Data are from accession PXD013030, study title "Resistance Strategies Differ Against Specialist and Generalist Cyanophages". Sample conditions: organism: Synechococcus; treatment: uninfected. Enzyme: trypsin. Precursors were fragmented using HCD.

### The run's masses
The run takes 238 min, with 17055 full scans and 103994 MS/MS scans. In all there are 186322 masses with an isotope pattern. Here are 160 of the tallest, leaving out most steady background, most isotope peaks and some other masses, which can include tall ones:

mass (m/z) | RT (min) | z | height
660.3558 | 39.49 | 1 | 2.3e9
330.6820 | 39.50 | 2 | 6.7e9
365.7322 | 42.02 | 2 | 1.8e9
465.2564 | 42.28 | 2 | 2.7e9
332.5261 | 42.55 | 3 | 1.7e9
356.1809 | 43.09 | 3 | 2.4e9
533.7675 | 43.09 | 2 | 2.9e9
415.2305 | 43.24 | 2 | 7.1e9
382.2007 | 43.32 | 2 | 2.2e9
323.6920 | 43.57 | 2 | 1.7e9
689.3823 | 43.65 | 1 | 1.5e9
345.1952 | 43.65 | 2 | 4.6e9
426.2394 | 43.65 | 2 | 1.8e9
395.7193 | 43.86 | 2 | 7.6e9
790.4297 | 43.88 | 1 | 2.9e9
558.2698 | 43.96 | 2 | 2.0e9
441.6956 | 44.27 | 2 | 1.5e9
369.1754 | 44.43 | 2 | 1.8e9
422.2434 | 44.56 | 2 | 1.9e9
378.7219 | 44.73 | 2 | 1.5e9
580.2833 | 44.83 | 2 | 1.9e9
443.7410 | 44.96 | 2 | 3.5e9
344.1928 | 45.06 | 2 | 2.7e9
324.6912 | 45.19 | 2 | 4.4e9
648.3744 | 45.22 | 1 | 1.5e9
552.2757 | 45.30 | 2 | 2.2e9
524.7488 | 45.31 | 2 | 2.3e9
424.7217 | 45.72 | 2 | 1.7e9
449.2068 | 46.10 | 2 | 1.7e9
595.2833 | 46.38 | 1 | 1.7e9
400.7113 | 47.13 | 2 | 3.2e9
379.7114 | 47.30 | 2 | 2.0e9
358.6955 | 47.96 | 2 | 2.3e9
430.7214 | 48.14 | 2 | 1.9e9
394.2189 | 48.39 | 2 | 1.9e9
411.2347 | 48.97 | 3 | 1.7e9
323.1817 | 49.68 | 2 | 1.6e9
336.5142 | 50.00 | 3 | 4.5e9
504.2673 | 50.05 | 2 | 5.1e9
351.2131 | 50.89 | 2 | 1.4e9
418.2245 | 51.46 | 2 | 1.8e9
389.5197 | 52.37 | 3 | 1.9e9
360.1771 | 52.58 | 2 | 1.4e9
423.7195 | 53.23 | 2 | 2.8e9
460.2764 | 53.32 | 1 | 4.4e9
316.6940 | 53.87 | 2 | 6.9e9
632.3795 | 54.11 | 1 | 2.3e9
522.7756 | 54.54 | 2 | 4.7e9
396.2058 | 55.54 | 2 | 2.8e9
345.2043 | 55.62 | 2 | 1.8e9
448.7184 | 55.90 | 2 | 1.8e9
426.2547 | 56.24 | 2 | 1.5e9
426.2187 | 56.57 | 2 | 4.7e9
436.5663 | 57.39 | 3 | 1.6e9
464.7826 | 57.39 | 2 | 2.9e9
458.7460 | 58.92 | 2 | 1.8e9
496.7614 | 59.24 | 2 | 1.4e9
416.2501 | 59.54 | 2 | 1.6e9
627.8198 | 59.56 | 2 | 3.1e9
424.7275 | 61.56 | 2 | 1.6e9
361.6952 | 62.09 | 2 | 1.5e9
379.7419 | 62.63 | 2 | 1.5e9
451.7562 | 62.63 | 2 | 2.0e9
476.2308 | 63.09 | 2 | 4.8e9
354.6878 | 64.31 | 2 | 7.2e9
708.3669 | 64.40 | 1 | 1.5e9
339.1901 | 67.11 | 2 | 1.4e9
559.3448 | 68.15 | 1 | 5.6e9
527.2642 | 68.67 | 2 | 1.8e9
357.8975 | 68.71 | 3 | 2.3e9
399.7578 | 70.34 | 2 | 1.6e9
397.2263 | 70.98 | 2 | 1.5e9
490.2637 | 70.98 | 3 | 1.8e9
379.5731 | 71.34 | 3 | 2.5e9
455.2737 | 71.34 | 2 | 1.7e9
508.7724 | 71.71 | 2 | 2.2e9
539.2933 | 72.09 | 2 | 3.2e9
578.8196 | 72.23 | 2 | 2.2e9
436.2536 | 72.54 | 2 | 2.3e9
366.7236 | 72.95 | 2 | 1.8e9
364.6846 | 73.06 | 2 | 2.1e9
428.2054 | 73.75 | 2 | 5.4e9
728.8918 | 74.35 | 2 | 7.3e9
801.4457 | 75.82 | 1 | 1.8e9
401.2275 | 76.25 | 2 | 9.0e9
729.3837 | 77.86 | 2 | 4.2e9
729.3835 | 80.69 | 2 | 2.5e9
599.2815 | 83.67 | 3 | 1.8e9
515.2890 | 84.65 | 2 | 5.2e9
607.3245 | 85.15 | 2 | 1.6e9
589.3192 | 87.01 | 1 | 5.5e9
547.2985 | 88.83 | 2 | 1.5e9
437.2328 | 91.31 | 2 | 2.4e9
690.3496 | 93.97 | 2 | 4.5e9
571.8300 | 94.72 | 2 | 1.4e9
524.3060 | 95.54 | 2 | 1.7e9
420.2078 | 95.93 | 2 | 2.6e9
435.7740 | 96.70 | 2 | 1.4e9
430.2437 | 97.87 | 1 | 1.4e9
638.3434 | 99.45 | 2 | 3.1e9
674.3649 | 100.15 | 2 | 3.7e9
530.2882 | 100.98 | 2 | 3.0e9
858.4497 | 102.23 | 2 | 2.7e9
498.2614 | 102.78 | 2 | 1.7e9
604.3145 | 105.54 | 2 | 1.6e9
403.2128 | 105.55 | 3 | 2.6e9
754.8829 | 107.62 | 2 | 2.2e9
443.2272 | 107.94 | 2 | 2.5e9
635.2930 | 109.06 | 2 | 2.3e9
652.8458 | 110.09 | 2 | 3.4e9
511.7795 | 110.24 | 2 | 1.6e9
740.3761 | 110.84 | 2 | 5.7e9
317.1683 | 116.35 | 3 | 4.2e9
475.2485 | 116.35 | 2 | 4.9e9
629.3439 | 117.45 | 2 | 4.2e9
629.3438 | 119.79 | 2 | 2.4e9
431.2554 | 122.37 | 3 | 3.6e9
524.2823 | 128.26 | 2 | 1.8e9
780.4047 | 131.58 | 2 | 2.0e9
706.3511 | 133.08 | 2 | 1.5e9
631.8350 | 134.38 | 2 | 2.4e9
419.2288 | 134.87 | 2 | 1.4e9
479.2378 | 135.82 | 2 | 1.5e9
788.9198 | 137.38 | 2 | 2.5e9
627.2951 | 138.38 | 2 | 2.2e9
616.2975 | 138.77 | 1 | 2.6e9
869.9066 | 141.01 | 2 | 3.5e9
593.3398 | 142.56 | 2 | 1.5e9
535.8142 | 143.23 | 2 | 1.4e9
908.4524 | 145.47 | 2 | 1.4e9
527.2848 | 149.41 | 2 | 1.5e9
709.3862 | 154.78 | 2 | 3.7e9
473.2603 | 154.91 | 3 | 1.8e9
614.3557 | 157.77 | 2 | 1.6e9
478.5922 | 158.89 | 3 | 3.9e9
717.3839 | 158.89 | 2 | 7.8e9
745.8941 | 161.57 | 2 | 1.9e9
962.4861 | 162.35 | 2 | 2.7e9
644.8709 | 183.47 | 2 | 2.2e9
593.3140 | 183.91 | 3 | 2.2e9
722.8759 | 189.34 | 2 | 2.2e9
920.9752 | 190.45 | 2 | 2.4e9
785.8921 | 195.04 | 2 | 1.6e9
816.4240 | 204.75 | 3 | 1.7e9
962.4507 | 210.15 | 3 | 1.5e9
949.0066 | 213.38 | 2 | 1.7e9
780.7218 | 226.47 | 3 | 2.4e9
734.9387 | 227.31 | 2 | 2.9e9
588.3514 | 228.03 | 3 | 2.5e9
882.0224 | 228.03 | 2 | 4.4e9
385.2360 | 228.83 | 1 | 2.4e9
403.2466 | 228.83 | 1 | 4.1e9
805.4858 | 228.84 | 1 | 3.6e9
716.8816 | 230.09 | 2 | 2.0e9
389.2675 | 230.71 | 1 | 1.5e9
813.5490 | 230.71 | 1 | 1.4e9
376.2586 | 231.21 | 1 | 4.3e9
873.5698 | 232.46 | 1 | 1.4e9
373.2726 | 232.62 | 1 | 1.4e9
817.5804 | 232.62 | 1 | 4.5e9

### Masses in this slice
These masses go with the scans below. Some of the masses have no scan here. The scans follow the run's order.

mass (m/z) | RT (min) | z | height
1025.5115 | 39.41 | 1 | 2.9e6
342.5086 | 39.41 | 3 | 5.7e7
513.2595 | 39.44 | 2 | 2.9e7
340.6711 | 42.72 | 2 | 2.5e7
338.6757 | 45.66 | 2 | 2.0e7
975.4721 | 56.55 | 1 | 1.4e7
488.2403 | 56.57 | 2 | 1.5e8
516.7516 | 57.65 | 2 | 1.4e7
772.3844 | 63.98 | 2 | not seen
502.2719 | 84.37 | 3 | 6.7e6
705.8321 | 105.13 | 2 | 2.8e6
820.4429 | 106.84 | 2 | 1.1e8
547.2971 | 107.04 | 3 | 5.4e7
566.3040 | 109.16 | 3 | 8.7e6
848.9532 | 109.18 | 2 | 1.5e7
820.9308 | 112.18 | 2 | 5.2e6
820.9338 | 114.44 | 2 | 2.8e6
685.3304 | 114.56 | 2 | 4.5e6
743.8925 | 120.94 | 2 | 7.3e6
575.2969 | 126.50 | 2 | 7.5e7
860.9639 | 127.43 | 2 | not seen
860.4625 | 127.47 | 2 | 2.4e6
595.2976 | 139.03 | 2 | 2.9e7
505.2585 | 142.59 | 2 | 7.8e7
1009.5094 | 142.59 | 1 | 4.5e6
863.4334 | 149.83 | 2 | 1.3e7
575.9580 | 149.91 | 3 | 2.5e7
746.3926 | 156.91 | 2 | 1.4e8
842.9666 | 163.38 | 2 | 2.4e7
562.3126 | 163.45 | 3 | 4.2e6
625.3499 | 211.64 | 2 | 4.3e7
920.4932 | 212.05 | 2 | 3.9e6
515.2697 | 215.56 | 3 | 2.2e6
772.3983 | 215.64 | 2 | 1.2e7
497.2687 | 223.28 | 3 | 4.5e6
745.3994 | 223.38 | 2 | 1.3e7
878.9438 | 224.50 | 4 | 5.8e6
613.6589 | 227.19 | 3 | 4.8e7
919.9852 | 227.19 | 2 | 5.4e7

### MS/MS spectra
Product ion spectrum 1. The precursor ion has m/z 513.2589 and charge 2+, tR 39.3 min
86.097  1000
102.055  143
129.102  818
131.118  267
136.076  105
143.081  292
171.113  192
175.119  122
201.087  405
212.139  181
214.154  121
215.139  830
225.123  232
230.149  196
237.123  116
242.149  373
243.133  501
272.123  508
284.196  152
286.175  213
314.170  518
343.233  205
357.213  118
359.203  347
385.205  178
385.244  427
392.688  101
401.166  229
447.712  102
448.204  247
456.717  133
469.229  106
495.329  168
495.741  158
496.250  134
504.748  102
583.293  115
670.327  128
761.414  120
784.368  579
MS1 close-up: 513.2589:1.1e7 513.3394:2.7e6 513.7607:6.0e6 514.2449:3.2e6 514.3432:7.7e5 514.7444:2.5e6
Match: LQNSSHPSR
How sure: 0.99
Assignments: 86.097 imm. L/I | 175.119 y1 | 214.154 a2 | 225.123 b2-NH3 | 242.149 b2 | 359.203 y3 | 392.688 y7 2+ | 447.712 y8-H2O 2+ | 448.204 y8-NH3 2+ | 456.717 y8 2+ | 504.748 precursor-NH3 2+ | 583.293 y5 | 670.327 y6 | 784.368 y7

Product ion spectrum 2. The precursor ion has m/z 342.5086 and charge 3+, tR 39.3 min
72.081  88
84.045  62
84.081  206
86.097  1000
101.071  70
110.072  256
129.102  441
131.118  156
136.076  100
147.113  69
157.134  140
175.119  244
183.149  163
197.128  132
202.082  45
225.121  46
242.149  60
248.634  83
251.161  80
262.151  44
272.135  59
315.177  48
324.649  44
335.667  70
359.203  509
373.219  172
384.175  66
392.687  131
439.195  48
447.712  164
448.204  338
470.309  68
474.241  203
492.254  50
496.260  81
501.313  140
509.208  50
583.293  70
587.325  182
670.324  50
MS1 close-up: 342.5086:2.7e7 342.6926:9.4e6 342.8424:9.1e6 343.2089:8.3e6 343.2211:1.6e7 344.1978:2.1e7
The same neutral mass as scan 1, at another charge and at about the same time. The peaks in common include scan 1's b2, y1, y3, y5, y6 and y7 2+.
Match: LQNSSHPSR
How sure: 0.99
Assignments: 84.045 imm. Q-NH3 | 86.097 imm. L/I | 101.071 imm. Q | 110.072 imm. H | 175.119 y1 | 202.082 internal-NS | 225.121 b2-NH3 | 242.149 b2 | 248.634 y4 2+ | 262.151 y2 | 335.667 y6 2+ | 359.203 y3 | 384.175 y7-NH3 2+ | 392.687 y7 2+ | 447.712 y8-H2O 2+ | 448.204 y8-NH3 2+ | 496.260 y4 | 583.293 y5 | 670.324 y6

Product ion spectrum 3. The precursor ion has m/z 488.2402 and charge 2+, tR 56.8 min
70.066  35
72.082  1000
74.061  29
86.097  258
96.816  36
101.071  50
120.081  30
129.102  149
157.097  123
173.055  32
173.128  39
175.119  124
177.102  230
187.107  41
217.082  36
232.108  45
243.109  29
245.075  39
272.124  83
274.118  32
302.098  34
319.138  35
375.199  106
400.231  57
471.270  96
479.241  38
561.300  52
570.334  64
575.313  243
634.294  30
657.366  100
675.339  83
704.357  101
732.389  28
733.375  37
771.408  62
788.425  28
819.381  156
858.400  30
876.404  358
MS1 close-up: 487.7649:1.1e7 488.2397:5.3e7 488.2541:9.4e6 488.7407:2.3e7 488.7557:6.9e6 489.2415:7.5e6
Match: VGDESLAER
How sure: 0.99
Assignments: 72.082 imm. V | 86.097 imm. L/I | 129.102 a2 | 157.097 b2 | 173.055 internal-GD | 175.119 y1 | 217.082 internal-ES | 245.075 internal-DE | 272.124 b3 | 302.098 internal-GDE | 375.199 y3 | 575.313 y5 | 704.357 y6 | 819.381 y7 | 858.400 y8-H2O | 876.404 y8

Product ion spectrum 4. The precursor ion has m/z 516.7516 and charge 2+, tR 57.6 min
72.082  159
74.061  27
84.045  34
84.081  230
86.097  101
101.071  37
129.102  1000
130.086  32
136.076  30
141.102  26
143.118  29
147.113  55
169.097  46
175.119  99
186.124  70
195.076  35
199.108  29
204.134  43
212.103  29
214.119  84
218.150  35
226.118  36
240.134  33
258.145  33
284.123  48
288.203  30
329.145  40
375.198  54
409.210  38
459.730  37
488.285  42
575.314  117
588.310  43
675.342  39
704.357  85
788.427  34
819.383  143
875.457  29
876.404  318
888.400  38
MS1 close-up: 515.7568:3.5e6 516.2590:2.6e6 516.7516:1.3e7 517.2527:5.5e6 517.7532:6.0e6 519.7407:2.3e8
Compared with scan 3, this peptide measures about 57.02 Da heavier. The peaks in common include that scan's y1, y3, y5, y6, y7 and y8. Moved by the same mass: that scan's b2 to 214.119, b3 to 329.145.
Match: [Carbamidomethyl]-VGDESLAER
How sure: 0.85
Assignments: 72.082 imm. V | 84.045 imm. E-H2O | 86.097 imm. L/I | 129.102 a1 | 175.119 y1 | 186.124 a2 | 214.119 b2 | 329.145 b3 | 375.198 y3 | 488.285 y4 | 575.314 y5 | 704.357 y6 | 819.383 y7 | 876.404 y8

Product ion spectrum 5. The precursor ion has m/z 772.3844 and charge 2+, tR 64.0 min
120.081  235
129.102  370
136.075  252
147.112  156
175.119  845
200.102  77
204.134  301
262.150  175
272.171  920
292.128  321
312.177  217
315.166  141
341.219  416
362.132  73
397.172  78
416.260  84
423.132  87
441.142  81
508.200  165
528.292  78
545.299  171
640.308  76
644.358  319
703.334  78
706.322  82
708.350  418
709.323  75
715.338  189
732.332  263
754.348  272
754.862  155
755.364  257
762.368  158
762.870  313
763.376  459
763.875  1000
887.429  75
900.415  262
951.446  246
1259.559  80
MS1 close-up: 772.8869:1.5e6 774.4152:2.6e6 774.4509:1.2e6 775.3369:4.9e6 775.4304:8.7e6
Match: KRNEENEWPVSR
How sure: 0.99
Assignments: 175.119 y1 | 262.150 y2 | 528.292 b4 | 640.308 b5-NH3 | 644.358 y5 | 708.350 y11 2+ | 754.348 b6-NH3 | 763.376 precursor-H2O 2+ | 763.875 precursor-NH3 2+ | 887.429 y7 | 900.415 b7 | 1259.559 y10

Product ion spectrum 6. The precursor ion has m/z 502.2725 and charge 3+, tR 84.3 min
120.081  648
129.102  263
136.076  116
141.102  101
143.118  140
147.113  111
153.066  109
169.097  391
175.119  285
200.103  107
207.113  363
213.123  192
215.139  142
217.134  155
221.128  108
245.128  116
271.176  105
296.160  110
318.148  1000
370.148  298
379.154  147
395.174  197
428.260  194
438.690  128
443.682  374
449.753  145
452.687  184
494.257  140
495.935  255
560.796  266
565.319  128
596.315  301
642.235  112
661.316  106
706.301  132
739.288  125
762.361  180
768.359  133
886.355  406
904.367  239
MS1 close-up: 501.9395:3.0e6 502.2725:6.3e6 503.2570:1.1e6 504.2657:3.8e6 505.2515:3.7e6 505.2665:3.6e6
Match: QAIAGLEQQHGPVR as its M+1 isotope
How sure: 0.90
Assignments: 175.119 y1 | 200.103 b2 | 296.160 b3-NH3 | 428.260 y4 | 495.935 precursor-H2O 3+ | 560.796 y10 2+ | 565.319 y5 | 596.315 y11 2+

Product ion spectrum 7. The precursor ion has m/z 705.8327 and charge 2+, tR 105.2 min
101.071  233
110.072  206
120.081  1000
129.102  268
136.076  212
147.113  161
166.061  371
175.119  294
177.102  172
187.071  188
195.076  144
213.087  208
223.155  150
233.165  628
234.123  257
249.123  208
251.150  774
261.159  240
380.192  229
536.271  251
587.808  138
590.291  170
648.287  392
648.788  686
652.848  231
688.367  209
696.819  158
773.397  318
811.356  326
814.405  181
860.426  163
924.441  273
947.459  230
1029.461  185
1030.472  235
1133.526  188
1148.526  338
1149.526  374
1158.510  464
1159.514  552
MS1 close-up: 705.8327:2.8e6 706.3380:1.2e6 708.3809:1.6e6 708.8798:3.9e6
Match: unknown

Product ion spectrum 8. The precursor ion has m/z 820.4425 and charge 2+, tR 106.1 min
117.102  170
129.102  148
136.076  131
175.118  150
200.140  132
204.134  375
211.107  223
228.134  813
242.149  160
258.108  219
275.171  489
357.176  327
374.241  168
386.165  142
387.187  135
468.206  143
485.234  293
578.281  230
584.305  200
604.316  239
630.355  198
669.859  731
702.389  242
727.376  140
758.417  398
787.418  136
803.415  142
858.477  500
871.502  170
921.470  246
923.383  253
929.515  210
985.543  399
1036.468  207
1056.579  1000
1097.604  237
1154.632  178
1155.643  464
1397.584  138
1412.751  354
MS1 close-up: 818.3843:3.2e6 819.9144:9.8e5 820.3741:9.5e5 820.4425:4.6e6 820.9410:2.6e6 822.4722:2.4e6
Match: VQEQVANIQQQVAGK
How sure: 0.99
Assignments: 129.102 y1-H2O | 200.140 a2 | 204.134 y2 | 211.107 b2-NH3 | 228.134 b2 | 242.149 internal-IQ | 258.108 internal-QE | 275.171 y3 | 357.176 b3 | 374.241 y4 | 386.165 internal-QEQ | 468.206 b4-NH3 | 485.234 b4 | 584.305 b5 | 630.355 y6 | 758.417 y7 | 871.502 y8 | 985.543 y9 | 1056.579 y10 | 1155.643 y11 | 1412.751 y13

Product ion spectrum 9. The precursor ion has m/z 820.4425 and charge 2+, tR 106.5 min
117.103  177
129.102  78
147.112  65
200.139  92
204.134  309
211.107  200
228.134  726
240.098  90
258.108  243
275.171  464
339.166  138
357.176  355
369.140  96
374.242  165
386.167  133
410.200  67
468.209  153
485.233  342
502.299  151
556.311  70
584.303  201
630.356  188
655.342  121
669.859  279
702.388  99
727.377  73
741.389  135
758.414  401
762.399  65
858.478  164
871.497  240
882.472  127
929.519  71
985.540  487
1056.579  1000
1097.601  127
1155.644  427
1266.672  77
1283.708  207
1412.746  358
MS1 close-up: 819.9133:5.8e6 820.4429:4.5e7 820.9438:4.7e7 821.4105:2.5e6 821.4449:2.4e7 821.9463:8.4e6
Same precursor as scan 8 and at about the same time. Recurring here: that scan's y4, y6, y7, y8, y9, y10, y11 and y13.
Match: VQEQVANIQQQVAGK
How sure: 0.99
Assignments: 129.102 y1-H2O | 147.112 y1 | 200.139 a2 | 204.134 y2 | 211.107 b2-NH3 | 228.134 b2 | 240.098 internal-QE-H2O | 258.108 internal-QE | 275.171 y3 | 339.166 b3-H2O | 357.176 b3 | 374.242 y4 | 386.167 internal-QEQ | 468.209 b4-NH3 | 485.233 b4 | 502.299 y5 | 556.311 a5 | 584.303 b5 | 630.356 y6 | 655.342 b6 | 741.389 y7-NH3 | 758.414 y7 | 762.399 y14-NH3 2+ | 871.497 y8 | 882.472 b8 | 985.540 y9 | 1056.579 y10 | 1155.644 y11 | 1266.672 y12-NH3 | 1283.708 y12 | 1412.746 y13

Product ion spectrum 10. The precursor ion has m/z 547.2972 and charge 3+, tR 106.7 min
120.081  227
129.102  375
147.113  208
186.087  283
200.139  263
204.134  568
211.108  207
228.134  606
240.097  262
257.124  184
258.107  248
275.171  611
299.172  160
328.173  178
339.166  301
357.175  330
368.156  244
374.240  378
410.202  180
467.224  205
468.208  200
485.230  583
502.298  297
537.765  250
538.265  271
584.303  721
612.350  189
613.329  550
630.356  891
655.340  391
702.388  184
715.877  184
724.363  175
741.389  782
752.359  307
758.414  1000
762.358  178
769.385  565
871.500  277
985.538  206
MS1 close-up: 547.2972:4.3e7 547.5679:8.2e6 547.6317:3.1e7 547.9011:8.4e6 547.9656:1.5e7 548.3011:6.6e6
Same neutral mass as scan 8, at another charge. Recurring here: scan 8's b5, y2, y3, y4, y6, y7, y8 and y9.
Match: VQEQVANIQQQVAGK
How sure: 0.99
Assignments: 129.102 y1-H2O | 147.113 y1 | 186.087 internal-AN | 200.139 a2 | 204.134 y2 | 211.108 b2-NH3 | 228.134 b2 | 240.097 internal-QE-H2O | 257.124 internal-QQ | 258.107 internal-QE | 275.171 y3 | 299.172 internal-QVA | 339.166 b3-H2O | 357.175 b3 | 374.240 y4 | 467.224 b4-H2O | 468.208 b4-NH3 | 502.298 y5 | 584.303 b5 | 613.329 y6-NH3 | 630.356 y6 | 655.340 b6 | 741.389 y7-NH3 | 752.359 b7-NH3 | 758.414 y7 | 769.385 b7 | 871.500 y8 | 985.538 y9

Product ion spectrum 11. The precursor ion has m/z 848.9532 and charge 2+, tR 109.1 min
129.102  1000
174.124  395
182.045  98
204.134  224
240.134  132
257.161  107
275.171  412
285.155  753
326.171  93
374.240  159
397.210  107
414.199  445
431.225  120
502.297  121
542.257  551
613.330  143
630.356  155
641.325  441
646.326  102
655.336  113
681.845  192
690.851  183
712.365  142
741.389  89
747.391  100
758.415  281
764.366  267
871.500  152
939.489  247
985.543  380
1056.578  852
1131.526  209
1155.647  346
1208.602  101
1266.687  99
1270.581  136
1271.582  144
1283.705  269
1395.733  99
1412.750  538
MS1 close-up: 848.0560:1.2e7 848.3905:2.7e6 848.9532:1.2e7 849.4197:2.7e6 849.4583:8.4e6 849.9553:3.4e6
Compared with scan 8, this peptide measures about 57.02 Da heavier. The peaks in common include that scan's y4, y6, y7, y8, y9, y10, y11 and y13. Moved by the same mass: scan 8's b2 to 285.155, b3 to 414.199, b4 to 542.257, b5 to 641.325.
Match: [Carbamidomethyl]-VQEQVANIQQQVAGK
How sure: 0.75
Assignments: 129.102 a1 | 204.134 y2 | 257.161 a2 | 275.171 y3 | 285.155 b2 | 374.240 y4 | 414.199 b3 | 502.297 y5 | 542.257 b4 | 613.330 y6-NH3 | 630.356 y6 | 641.325 b5 | 712.365 b6 | 741.389 y7-NH3 | 758.415 y7 | 871.500 y8 | 939.489 b8 | 985.543 y9 | 1056.578 y10 | 1155.647 y11 | 1266.687 y12-NH3 | 1283.705 y12 | 1395.733 y13-NH3 | 1412.750 y13

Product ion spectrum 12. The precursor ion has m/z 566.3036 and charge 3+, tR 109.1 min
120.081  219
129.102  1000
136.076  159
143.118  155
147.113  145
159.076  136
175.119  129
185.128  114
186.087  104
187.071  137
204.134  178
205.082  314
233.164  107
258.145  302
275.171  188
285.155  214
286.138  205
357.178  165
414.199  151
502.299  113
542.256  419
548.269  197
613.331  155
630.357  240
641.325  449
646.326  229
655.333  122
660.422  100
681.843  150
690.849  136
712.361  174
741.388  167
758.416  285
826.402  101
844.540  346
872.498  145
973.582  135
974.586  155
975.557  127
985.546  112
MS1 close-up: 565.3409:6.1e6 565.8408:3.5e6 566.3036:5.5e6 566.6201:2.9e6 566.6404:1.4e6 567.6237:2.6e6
Compared with scan 8, this peptide measures about 57.02 Da heavier. The peaks in common include that scan's y2, y3, y6, y7 and y9. Shifted by that mass: that scan's b2 to 285.155, b3 to 414.199, b4 to 542.256, b5 to 641.325.
Match: [Carbamidomethyl]-VQEQVANIQQQVAGK
How sure: 0.75
Assignments: 129.102 a1 | 147.113 y1 | 186.087 internal-AN | 204.134 y2 | 258.145 y3-NH3 | 275.171 y3 | 285.155 b2 | 357.178 internal-EQV | 414.199 b3 | 502.299 y5 | 542.256 b4 | 613.331 y6-NH3 | 630.357 y6 | 641.325 b5 | 712.361 b6 | 741.388 y7-NH3 | 758.416 y7 | 826.402 b7 | 985.546 y9

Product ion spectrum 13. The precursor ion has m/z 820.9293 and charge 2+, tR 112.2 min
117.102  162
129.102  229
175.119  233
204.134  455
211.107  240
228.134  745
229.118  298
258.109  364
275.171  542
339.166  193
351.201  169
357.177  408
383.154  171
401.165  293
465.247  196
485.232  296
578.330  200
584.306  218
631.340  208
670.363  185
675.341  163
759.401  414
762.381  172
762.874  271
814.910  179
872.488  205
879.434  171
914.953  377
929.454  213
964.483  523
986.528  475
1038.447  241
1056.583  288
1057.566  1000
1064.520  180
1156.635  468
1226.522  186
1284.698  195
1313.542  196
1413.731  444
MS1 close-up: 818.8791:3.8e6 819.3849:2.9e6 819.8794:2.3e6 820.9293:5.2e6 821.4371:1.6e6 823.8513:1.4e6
Compared with scan 8, the neutral mass is about 0.97 Da heavier. Shared peaks include scan 8's b2, b3, b4, b5, y2 and y3. Moved by the same mass: scan 8's y6 to 631.340, y7 to 759.401, y8 to 872.488, y9 to 986.528, y10 to 1057.566.
Match: VQEQVANIQQ[Deamidated]QVAGK
How sure: 0.60
Alternatives: VQEQVANIQQQ[Deamidated]VAGK (confidence 0.35)
Assignments (first sequence): 129.102 y1-H2O | 204.134 y2 | 211.107 b2-NH3 | 228.134 b2 | 258.109 internal-QE | 275.171 y3 | 339.166 b3-H2O | 357.177 b3 | 485.232 b4 | 584.306 b5 | 631.340 y6 | 759.401 y7 | 872.488 y8 | 986.528 y9 | 1057.566 y10 | 1156.635 y11 | 1284.698 y12 | 1413.731 y13

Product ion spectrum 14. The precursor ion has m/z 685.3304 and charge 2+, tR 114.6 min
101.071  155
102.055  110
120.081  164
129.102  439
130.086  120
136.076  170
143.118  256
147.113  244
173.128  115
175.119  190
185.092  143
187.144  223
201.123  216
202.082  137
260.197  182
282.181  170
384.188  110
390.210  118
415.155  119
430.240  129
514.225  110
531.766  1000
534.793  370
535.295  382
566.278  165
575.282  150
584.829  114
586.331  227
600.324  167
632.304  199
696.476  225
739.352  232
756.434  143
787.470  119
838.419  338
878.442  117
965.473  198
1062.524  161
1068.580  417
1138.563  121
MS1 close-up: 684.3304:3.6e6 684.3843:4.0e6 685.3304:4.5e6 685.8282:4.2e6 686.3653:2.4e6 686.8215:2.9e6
Match: [Carbamidomethyl]-SSNSVVYWGTGR
How sure: 0.35
Assignments: 136.076 imm. Y | 175.119 y1 | 390.210 y4 | 415.155 b4-H2O | 514.225 b5-H2O | 739.352 y6 | 838.419 y7 | 1138.563 y10

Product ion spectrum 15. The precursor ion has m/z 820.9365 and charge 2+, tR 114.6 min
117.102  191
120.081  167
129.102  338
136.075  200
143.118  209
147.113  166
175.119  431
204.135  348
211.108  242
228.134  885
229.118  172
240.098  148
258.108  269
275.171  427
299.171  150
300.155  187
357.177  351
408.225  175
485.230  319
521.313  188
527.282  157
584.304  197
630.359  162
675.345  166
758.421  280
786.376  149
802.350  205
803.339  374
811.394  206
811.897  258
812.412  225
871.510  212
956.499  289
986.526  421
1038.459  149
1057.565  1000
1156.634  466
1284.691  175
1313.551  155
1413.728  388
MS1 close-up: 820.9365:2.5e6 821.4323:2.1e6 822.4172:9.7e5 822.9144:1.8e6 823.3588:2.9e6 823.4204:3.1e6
Compared with scan 8, the neutral mass is about 0.99 Da heavier. The peaks in common include that scan's b2, b3, b4, b5, y2, y3, y6 and y7. Shifted by that mass: that scan's y9 to 986.526, y10 to 1057.565, y11 to 1156.634, y13 to 1413.728.
Match: VQEQVAN[Deamidated]IQQQVAGK
How sure: 0.99
Assignments: 129.102 y1-H2O | 147.113 y1 | 204.135 y2 | 211.108 b2-NH3 | 228.134 b2 | 229.118 internal-N[Deamidated]I | 240.098 internal-QE-H2O | 258.108 internal-QE | 275.171 y3 | 299.171 internal-QVA | 300.155 internal-AN[Deamidated]I | 357.177 b3 | 485.230 b4 | 584.304 b5 | 630.359 y6 | 758.421 y7 | 812.412 precursor-NH3 2+ | 986.526 y9 | 1057.565 y10 | 1156.634 y11 | 1284.691 y12 | 1413.728 y13

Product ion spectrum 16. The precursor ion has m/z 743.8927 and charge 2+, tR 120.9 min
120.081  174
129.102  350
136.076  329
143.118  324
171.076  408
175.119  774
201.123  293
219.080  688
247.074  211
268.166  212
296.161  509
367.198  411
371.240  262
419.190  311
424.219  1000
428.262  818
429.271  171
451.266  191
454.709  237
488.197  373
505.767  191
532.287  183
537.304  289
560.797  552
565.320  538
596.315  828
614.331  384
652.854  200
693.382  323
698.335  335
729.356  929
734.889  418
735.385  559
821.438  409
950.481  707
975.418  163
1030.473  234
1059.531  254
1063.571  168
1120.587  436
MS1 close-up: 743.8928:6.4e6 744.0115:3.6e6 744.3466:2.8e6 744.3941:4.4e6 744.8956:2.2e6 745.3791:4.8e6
Match: [Gln->pyro-Glu]-QAIAGLEQQHGPVR
How sure: 0.99
Assignments: 175.119 y1 | 268.166 a3 | 296.161 b3 | 367.198 b4 | 371.240 y3 | 424.219 b5 | 428.262 y4 | 532.287 y9 2+ | 537.304 b6 | 560.797 y10 2+ | 565.320 y5 | 596.315 y11 2+ | 652.854 y12 2+ | 693.382 y6 | 734.889 precursor-H2O 2+ | 735.385 precursor-NH3 2+ | 821.438 y7 | 950.481 y8 | 1059.531 b10 | 1063.571 y9 | 1120.587 y10

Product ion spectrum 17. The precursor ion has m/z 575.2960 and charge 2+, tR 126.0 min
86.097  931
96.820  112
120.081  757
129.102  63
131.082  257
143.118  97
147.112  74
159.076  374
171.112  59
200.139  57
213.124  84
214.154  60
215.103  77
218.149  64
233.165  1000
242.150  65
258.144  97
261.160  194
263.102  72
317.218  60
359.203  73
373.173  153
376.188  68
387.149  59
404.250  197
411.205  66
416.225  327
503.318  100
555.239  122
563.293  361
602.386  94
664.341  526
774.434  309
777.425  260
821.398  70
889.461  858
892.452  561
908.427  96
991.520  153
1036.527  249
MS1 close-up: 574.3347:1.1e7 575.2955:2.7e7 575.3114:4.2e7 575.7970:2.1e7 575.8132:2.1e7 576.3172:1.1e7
Match: QISPDISDFK
How sure: 0.80
Assignments: 86.097 imm. L/I | 120.081 imm. F | 129.102 y1-H2O | 147.112 y1 | 214.154 a2 | 242.150 b2 | 411.205 y7 2+ | 821.398 y7 | 908.427 y8
Probably co-isolated: LFDGDVVSVAK [z=2] - 218.149 y2 | 261.160 b2 | 317.218 y3 | 376.188 b3 | 404.250 y4 | 503.318 y5 | 602.386 y6 | 774.434 y8 | 889.461 y9 | 1036.527 y10

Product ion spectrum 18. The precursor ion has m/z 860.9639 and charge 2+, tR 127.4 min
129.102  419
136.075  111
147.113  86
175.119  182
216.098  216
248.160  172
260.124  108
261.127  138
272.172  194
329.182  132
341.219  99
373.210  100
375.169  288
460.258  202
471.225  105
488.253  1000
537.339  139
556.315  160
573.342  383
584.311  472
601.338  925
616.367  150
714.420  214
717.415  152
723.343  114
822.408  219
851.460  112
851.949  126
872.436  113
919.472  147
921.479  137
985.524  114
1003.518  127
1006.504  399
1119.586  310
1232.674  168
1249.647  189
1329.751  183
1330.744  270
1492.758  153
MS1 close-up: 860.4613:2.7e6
Match: KVEMLLSSDTPTGITK as its M+1 isotope
How sure: 0.99
Assignments: 129.102 y1-H2O | 147.113 y1 | 248.160 y2 | 373.210 internal-TGIT | 460.258 a4 | 471.225 b4-NH3 | 488.253 b4 | 573.342 a5 | 584.311 b5-NH3 | 601.338 b5 | 616.367 y6 | 714.420 b6 | 717.415 y7 | 851.460 precursor-H2O 2+ | 851.949 precursor-NH3 2+ | 919.472 y9 | 1003.518 b9 | 1006.504 y10 | 1119.586 y11 | 1232.674 y12 | 1492.758 y14

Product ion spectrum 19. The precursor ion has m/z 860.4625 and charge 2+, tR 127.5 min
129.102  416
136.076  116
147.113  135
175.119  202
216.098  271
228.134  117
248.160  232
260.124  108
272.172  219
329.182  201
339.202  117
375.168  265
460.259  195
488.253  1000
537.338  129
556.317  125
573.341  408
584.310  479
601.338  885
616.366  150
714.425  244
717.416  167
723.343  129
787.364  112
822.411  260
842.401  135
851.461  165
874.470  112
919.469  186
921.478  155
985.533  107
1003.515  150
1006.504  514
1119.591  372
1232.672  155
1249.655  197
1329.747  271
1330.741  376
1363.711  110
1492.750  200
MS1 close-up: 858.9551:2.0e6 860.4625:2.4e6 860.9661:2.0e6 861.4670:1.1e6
Match: KVEMLLSSDTPTGITK
How sure: 0.99
Assignments: 129.102 y1-H2O | 147.113 y1 | 248.160 y2 | 339.202 b3-H2O | 460.259 a4 | 488.253 b4 | 573.341 a5 | 584.310 b5-NH3 | 601.338 b5 | 616.366 y6 | 714.425 b6 | 717.416 y7 | 851.461 precursor-H2O 2+ | 919.469 y9 | 1003.515 b9 | 1006.504 y10 | 1119.591 y11 | 1232.672 y12 | 1363.711 y13 | 1492.750 y14

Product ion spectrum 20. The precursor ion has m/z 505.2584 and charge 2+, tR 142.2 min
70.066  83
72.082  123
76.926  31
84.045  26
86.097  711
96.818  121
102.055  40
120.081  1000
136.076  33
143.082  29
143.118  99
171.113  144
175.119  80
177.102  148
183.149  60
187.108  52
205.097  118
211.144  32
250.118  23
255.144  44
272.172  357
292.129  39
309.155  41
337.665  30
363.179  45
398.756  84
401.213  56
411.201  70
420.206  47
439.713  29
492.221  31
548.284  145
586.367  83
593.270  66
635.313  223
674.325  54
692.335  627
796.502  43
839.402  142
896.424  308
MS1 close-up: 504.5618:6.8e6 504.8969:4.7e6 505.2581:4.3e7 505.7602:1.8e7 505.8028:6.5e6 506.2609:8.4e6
Match: LGFGSFEPR
How sure: 0.99
Assignments: 70.066 imm. P | 84.045 imm. E-H2O | 86.097 imm. L/I | 102.055 imm. E | 120.081 imm. F | 143.118 a2 | 171.113 b2 | 175.119 y1 | 177.102 internal-GF-CO | 205.097 internal-GF | 255.144 y2-NH3 | 272.172 y2 | 292.129 internal-FGS | 309.155 y5-H2O 2+ | 337.665 y6-H2O 2+ | 401.213 y3 | 411.201 y7-H2O 2+ | 420.206 y7 2+ | 439.713 y8-H2O 2+ | 548.284 y4 | 635.313 y5 | 674.325 y6-H2O | 692.335 y6 | 839.402 y7 | 896.424 y8

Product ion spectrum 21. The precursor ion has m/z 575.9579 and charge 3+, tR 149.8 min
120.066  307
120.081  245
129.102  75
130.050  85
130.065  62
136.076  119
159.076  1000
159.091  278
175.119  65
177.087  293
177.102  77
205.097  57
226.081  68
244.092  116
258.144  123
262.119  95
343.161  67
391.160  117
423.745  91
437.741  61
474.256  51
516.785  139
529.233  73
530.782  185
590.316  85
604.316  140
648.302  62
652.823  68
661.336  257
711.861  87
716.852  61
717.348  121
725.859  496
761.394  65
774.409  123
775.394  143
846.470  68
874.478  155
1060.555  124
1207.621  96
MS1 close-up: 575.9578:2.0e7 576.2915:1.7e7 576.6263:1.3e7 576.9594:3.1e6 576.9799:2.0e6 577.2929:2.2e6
Match: IKRPESYWFNEVGT
How sure: 0.99
Assignments: 120.066 y1 | 120.081 imm. F | 136.076 imm. Y | 159.076 y2-H2O | 159.091 imm. W | 177.087 y2 | 226.081 internal-NE-H2O | 244.092 internal-NE | 258.144 y3-H2O | 262.119 internal-FN | 343.161 internal-NEV | 391.160 internal-FNE | 437.741 b7 2+ | 530.782 b8 2+ | 604.316 b9 2+ | 648.302 y6-H2O | 652.823 b10-NH3 2+ | 661.336 b10 2+ | 716.852 b11-H2O 2+ | 717.348 b11-NH3 2+ | 725.859 b11 2+ | 775.394 b12 2+ | 874.478 b7 | 1060.555 b8 | 1207.621 b9

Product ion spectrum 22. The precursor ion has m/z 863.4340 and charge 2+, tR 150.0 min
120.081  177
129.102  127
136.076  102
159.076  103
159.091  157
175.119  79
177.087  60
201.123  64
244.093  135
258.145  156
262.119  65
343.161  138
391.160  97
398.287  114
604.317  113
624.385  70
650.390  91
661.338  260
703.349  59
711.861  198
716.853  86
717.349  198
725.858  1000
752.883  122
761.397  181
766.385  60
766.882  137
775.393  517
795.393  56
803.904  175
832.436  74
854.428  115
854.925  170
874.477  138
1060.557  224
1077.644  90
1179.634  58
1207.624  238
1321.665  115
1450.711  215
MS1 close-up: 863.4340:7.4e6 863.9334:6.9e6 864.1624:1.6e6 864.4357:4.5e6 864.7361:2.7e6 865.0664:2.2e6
Same neutral mass as scan 21, in a different charge state and at about the same time. Shared peaks include scan 21's b7, b8, b9, b9 2+, b10 2+, b11 2+, b12 2+ and y2.
Match: IKRPESYWFNEVGT
How sure: 0.99
Assignments: 120.081 imm. F | 136.076 imm. Y | 159.076 y2-H2O | 159.091 imm. W | 177.087 y2 | 244.093 internal-NE | 258.145 y3-H2O | 262.119 internal-FN | 343.161 internal-NEV | 391.160 internal-FNE | 398.287 b3 | 604.317 b9 2+ | 624.385 b5 | 661.338 b10 2+ | 716.853 b11-H2O 2+ | 717.349 b11-NH3 2+ | 725.858 b11 2+ | 766.385 b12-H2O 2+ | 766.882 b12-NH3 2+ | 775.393 b12 2+ | 795.393 b13-NH3 2+ | 803.904 b13 2+ | 854.428 precursor-H2O 2+ | 854.925 precursor-NH3 2+ | 874.477 b7 | 1060.557 b8 | 1179.634 a9 | 1207.624 b9 | 1321.665 b10 | 1450.711 b11

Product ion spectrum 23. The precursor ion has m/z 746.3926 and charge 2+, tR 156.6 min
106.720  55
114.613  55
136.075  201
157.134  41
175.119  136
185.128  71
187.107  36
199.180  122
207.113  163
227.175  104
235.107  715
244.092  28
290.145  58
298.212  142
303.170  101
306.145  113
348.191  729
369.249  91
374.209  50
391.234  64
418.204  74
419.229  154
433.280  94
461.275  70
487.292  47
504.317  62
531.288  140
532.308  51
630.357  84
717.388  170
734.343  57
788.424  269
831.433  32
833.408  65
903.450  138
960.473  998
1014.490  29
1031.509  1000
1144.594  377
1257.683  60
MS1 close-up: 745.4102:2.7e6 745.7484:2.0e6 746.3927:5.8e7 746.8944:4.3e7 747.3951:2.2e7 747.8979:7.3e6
Match: YALLAGDASVLQDR
How sure: 0.99
Assignments: 136.075 imm. Y | 157.134 internal-AL-CO | 175.119 y1 | 185.128 internal-AL | 187.107 internal-SV | 199.180 internal-LL-CO | 207.113 a2 | 227.175 internal-LL | 235.107 b2 | 244.092 internal-QD | 290.145 y2 | 298.212 internal-ALL | 348.191 b3 | 369.249 internal-ALLA | 418.204 y3 | 433.280 a4 | 461.275 b4 | 504.317 a5 | 531.288 y4 | 532.308 b5 | 630.357 y5 | 717.388 y6 | 788.424 y7 | 903.450 y8 | 960.473 y9 | 1014.490 y10-NH3 | 1031.509 y10 | 1144.594 y11 | 1257.683 y12

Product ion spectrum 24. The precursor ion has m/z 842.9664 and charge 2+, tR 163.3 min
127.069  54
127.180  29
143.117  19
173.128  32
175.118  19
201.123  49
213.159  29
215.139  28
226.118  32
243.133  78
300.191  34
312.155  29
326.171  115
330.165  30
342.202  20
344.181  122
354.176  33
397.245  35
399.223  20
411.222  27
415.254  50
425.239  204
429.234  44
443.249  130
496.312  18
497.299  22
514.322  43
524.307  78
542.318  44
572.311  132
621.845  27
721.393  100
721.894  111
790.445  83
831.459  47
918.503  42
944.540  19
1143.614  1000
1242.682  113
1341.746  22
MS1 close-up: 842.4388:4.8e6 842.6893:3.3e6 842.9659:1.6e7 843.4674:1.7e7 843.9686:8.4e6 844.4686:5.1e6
Match: LETVVPQQPLELYR
How sure: 0.99
Assignments: 173.128 internal-TV-CO | 175.118 y1 | 201.123 internal-TV | 215.139 a2 | 226.118 internal-PQ | 243.133 b2 | 300.191 internal-TVV | 312.155 internal-ETV-H2O | 326.171 b3-H2O | 330.165 internal-ETV | 344.181 b3 | 354.176 internal-PQQ | 397.245 internal-TVVP | 415.254 a4 | 425.239 b4-H2O | 429.234 internal-ETVV | 443.249 b4 | 514.322 a5 | 524.307 b5-H2O | 542.318 b5 | 572.311 y9 2+ | 621.845 y10 2+ | 790.445 y6 | 918.503 y7 | 1143.614 y9 | 1242.682 y10 | 1341.746 y11

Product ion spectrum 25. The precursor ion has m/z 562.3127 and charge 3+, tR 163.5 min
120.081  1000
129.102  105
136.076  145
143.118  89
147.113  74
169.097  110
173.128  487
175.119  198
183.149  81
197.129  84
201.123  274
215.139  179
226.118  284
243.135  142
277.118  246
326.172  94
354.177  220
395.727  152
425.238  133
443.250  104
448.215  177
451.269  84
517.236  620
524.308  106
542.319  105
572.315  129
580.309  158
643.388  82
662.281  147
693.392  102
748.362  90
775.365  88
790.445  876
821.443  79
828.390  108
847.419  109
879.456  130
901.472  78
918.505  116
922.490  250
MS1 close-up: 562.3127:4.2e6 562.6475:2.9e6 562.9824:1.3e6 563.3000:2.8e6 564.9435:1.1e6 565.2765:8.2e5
The same neutral mass as scan 24, at another charge and at about the same time. Shared peaks include that scan's b2, b4, b5, y1, y6, y7 and y9 2+.
Match: LETVVPQQPLELYR
How sure: 0.99
Assignments: 136.076 imm. Y | 175.119 y1 | 215.139 a2 | 243.135 b2 | 326.172 b3-H2O | 354.177 internal-PQQ | 395.727 y6 2+ | 425.238 b4-H2O | 443.250 b4 | 451.269 y3 | 524.308 b5-H2O | 542.319 b5 | 572.315 y9 2+ | 580.309 y4 | 693.392 y5 | 790.445 y6 | 901.472 y7-NH3 | 918.505 y7

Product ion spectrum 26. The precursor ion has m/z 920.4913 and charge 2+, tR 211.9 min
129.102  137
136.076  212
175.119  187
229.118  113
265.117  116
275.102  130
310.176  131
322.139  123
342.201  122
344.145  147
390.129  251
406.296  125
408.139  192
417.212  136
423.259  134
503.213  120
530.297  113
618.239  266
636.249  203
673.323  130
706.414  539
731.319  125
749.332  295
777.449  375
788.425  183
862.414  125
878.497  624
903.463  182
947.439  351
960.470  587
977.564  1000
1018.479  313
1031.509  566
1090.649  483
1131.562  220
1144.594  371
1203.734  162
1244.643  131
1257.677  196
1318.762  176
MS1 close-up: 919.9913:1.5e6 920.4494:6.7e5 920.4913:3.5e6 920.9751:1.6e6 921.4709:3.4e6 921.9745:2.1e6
Match: EYDLDLIVTAPSVIYK as its M+1 isotope
How sure: 0.99
Assignments: 129.102 y1-H2O | 136.076 imm. Y | 229.118 internal-DL | 265.117 a2 | 275.102 b2-H2O | 310.176 y2 | 342.201 internal-LDL | 344.145 internal-DLD | 390.129 b3-H2O | 408.139 b3 | 423.259 y3 | 503.213 b4-H2O | 618.239 b5-H2O | 636.249 b5 | 706.414 y6 | 731.319 b6-H2O | 749.332 b6 | 777.449 y7 | 862.414 b7 | 878.497 y8 | 977.564 y9 | 1090.649 y10 | 1203.734 y11 | 1318.762 y12

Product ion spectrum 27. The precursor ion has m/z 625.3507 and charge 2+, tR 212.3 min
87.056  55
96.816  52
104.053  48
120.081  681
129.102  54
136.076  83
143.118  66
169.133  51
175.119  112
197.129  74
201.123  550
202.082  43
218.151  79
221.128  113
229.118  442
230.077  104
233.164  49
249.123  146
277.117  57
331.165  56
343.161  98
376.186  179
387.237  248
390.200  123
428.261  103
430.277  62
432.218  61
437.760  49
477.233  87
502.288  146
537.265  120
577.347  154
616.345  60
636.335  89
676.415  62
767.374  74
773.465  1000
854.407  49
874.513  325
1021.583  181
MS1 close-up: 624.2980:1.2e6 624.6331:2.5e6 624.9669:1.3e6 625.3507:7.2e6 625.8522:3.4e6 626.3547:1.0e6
Match: DLFTPVFAIAR
How sure: 0.99
Assignments: 120.081 imm. F | 169.133 internal-PV-CO | 175.119 y1 | 197.129 internal-PV | 201.123 a2 | 221.128 internal-FT-CO | 229.118 b2 | 249.123 internal-FT | 376.186 b3 | 387.237 y7 2+ | 430.277 y4 | 437.760 y8 2+ | 477.233 b4 | 502.288 y9-H2O 2+ | 577.347 y5 | 616.345 precursor-H2O 2+ | 676.415 y6 | 773.465 y7 | 874.513 y8 | 1021.583 y9
Probably co-isolated: NDLFELANTSMVFGDAK [z=3] - 218.151 y2 | 230.077 b2 | 343.161 b3 | 390.200 y4 | 537.265 y5 | 636.335 y6 | 767.374 y7 | 854.407 y8

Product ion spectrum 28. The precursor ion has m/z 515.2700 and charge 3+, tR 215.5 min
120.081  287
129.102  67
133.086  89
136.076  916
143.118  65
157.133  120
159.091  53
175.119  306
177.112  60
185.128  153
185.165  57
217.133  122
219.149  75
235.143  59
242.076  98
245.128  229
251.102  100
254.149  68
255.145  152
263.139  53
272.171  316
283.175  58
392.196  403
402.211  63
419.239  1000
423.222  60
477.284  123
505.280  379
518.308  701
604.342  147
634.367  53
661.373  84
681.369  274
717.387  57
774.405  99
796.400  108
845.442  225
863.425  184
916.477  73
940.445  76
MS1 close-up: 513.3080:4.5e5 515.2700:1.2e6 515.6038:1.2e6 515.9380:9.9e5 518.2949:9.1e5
Match: PFFLVGSDYVFPR
How sure: 0.99
Assignments: 120.081 imm. F | 136.076 imm. Y | 175.119 y1 | 217.133 a2 | 235.143 internal-YV-CO | 245.128 b2 | 255.145 y2-NH3 | 263.139 internal-YV | 272.171 y2 | 392.196 b3 | 402.211 y3-NH3 | 419.239 y3 | 477.284 a4 | 505.280 b4 | 518.308 y4 | 604.342 b5 | 661.373 b6 | 681.369 y5 | 796.400 y6 | 863.425 b8 | 940.445 y8

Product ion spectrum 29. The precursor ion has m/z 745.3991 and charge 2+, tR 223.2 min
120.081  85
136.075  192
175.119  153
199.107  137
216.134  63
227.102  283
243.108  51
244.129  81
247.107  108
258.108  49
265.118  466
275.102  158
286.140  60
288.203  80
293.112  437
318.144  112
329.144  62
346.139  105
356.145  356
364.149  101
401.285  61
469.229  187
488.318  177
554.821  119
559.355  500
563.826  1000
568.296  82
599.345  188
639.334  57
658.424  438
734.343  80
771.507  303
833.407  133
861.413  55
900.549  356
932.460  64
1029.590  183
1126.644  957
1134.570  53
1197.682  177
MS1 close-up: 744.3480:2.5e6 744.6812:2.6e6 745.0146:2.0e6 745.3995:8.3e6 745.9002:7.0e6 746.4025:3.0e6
Match: EYAPEELVASIIR
How sure: 0.99
Assignments: 136.075 imm. Y | 175.119 y1 | 199.107 internal-PE-CO | 227.102 internal-PE | 265.118 a2 | 275.102 b2-H2O | 288.203 y2 | 293.112 b2 | 346.139 b3-H2O | 356.145 internal-PEE | 364.149 b3 | 401.285 y3 | 469.229 internal-PEEL | 488.318 y4 | 554.821 y10-H2O 2+ | 559.355 y5 | 563.826 y10 2+ | 568.296 internal-PEELV | 599.345 y11 2+ | 639.334 internal-PEELVA | 658.424 y6 | 771.507 y7 | 900.549 y8 | 1029.590 y9 | 1126.644 y10 | 1197.682 y11

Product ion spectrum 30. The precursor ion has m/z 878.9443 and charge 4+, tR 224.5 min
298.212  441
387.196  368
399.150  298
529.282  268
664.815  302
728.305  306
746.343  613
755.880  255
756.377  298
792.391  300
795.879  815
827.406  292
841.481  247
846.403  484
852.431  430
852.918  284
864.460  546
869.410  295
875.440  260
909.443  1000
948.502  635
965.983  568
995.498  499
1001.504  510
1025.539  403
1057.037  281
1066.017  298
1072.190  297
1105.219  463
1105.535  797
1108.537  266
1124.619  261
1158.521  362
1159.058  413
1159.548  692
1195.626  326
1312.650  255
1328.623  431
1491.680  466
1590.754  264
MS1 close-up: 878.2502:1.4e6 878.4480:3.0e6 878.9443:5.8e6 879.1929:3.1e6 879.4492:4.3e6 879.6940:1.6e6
Match: VVVAC[Carbamidomethyl]PVKGDVAGEEALNIVYGINHDLYEPDR as its M+1 isotope
How sure: 0.99
Assignments: 298.212 b3 | 387.196 y3 | 529.282 b5 | 664.815 y11 2+ | 746.343 y12 2+ | 755.880 b15 2+ | 756.377 b15 2+ M+1 | 792.391 y6 | 795.879 y13 2+ | 852.431 y14 2+ | 909.443 y15 2+ | 965.983 y16 2+ | 1001.504 y17 2+ | 1025.539 b10 | 1057.037 y18-H2O 2+ | 1066.017 y18 2+ | 1072.190 y29 3+ | 1105.219 y30 3+ | 1124.619 b11 | 1158.521 y9 | 1159.058 y20 2+ | 1328.623 y11 | 1491.680 y12 | 1590.754 y13

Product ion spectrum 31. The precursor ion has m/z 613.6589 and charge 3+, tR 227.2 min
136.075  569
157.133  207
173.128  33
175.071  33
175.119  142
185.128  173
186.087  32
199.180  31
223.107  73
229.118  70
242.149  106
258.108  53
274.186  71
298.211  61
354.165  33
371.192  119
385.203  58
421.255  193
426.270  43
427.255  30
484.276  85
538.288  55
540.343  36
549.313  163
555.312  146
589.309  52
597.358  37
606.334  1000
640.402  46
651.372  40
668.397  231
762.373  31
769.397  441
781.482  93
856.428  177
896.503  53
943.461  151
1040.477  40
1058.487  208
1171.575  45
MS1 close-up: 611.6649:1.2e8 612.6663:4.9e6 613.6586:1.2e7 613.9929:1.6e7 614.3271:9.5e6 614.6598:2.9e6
Match: ALLQELIDSSYGQFVR
How sure: 0.99
Assignments: 136.075 imm. Y | 157.133 a2 | 175.071 internal-SS | 175.119 y1 | 185.128 b2 | 186.087 internal-GQ | 229.118 internal-ID | 242.149 internal-LQ | 258.108 internal-QE | 274.186 y2 | 298.211 b3 | 371.192 internal-LQE | 385.203 y6 2+ | 421.255 y3 | 426.270 b4 | 484.276 internal-LLQE | 538.288 b5-NH3 | 549.313 y4 | 555.312 b5 | 589.309 y5-NH3 | 606.334 y5 | 640.402 a6 | 651.372 b6-NH3 | 668.397 b6 | 762.373 y13-H2O 2+ | 769.397 y6 | 781.482 b7 | 856.428 y7 | 896.503 b8 | 943.461 y8 | 1040.477 y9-H2O | 1058.487 y9 | 1171.575 y10

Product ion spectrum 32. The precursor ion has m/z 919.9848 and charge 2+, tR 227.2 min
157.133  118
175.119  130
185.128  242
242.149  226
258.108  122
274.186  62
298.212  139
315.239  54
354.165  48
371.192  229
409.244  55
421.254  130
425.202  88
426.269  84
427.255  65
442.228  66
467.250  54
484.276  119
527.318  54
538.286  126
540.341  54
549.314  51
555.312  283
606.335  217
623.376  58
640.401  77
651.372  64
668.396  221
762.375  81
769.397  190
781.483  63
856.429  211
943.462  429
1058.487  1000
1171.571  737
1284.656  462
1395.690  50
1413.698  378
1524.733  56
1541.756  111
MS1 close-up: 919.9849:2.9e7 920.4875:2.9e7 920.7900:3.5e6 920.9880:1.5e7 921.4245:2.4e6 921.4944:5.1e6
Same neutral mass as scan 31, at another charge and at about the same time. Recurring here: scan 31's y3, y4, y5, y6, y7, y8, y9 and y10.
Match: ALLQELIDSSYGQFVR
How sure: 0.99
Assignments: 157.133 a2 | 175.119 y1 | 185.128 b2 | 242.149 internal-LQ | 258.108 internal-QE | 274.186 y2 | 298.212 b3 | 371.192 internal-LQE | 409.244 b4-NH3 | 421.254 y3 | 426.269 b4 | 484.276 internal-LLQE | 527.318 a5 | 538.286 b5-NH3 | 549.314 y4 | 555.312 b5 | 606.335 y5 | 640.401 a6 | 651.372 b6-NH3 | 668.396 b6 | 762.375 y13-H2O 2+ | 769.397 y6 | 781.483 b7 | 856.429 y7 | 943.462 y8 | 1058.487 y9 | 1171.571 y10 | 1284.656 y11 | 1395.690 y12-H2O | 1413.698 y12 | 1524.733 y13-NH3 | 1541.756 y13

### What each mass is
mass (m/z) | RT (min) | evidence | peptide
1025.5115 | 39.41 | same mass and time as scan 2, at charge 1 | LQNSSHPSR
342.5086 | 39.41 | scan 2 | LQNSSHPSR
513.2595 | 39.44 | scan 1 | LQNSSHPSR
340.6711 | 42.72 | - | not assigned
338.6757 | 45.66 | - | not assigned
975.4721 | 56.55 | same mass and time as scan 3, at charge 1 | VGDESLAER
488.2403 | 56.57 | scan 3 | VGDESLAER
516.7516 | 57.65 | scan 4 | [Carbamidomethyl]-VGDESLAER
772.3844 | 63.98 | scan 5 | KRNEENEWPVSR
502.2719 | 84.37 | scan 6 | QAIAGLEQQHGPVR as its M+1 isotope
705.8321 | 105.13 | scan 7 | not assigned
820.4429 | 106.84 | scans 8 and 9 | VQEQVANIQQQVAGK
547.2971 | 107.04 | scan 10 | VQEQVANIQQQVAGK
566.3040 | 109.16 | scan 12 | [Carbamidomethyl]-VQEQVANIQQQVAGK (uncertain)
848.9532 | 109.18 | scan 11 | [Carbamidomethyl]-VQEQVANIQQQVAGK (uncertain)
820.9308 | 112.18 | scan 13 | VQEQVANIQQ[Deamidated]QVAGK (site uncertain)
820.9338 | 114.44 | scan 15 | VQEQVAN[Deamidated]IQQQVAGK
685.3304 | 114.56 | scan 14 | [Carbamidomethyl]-SSNSVVYWGTGR (only a guess)
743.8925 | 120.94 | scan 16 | [Gln->pyro-Glu]-QAIAGLEQQHGPVR
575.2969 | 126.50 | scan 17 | QISPDISDFK (uncertain)
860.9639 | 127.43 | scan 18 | KVEMLLSSDTPTGITK as its M+1 isotope
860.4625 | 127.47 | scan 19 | KVEMLLSSDTPTGITK
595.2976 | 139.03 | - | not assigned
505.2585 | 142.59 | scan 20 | LGFGSFEPR
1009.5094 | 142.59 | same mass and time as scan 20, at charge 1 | LGFGSFEPR
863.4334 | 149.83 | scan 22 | IKRPESYWFNEVGT
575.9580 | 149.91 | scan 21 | IKRPESYWFNEVGT
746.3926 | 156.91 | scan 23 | YALLAGDASVLQDR
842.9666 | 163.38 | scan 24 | LETVVPQQPLELYR
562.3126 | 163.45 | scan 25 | LETVVPQQPLELYR
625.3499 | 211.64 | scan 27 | DLFTPVFAIAR
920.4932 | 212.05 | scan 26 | EYDLDLIVTAPSVIYK as its M+1 isotope
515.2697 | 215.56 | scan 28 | PFFLVGSDYVFPR
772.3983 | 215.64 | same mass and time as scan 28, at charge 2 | PFFLVGSDYVFPR
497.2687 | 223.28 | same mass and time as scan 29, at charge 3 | EYAPEELVASIIR
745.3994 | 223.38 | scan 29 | EYAPEELVASIIR
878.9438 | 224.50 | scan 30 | VVVAC[Carbamidomethyl]PVKGDVAGEEALNIVYGINHDLYEPDR as its M+1 isotope
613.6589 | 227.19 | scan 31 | ALLQELIDSSYGQFVR
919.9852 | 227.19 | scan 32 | ALLQELIDSSYGQFVR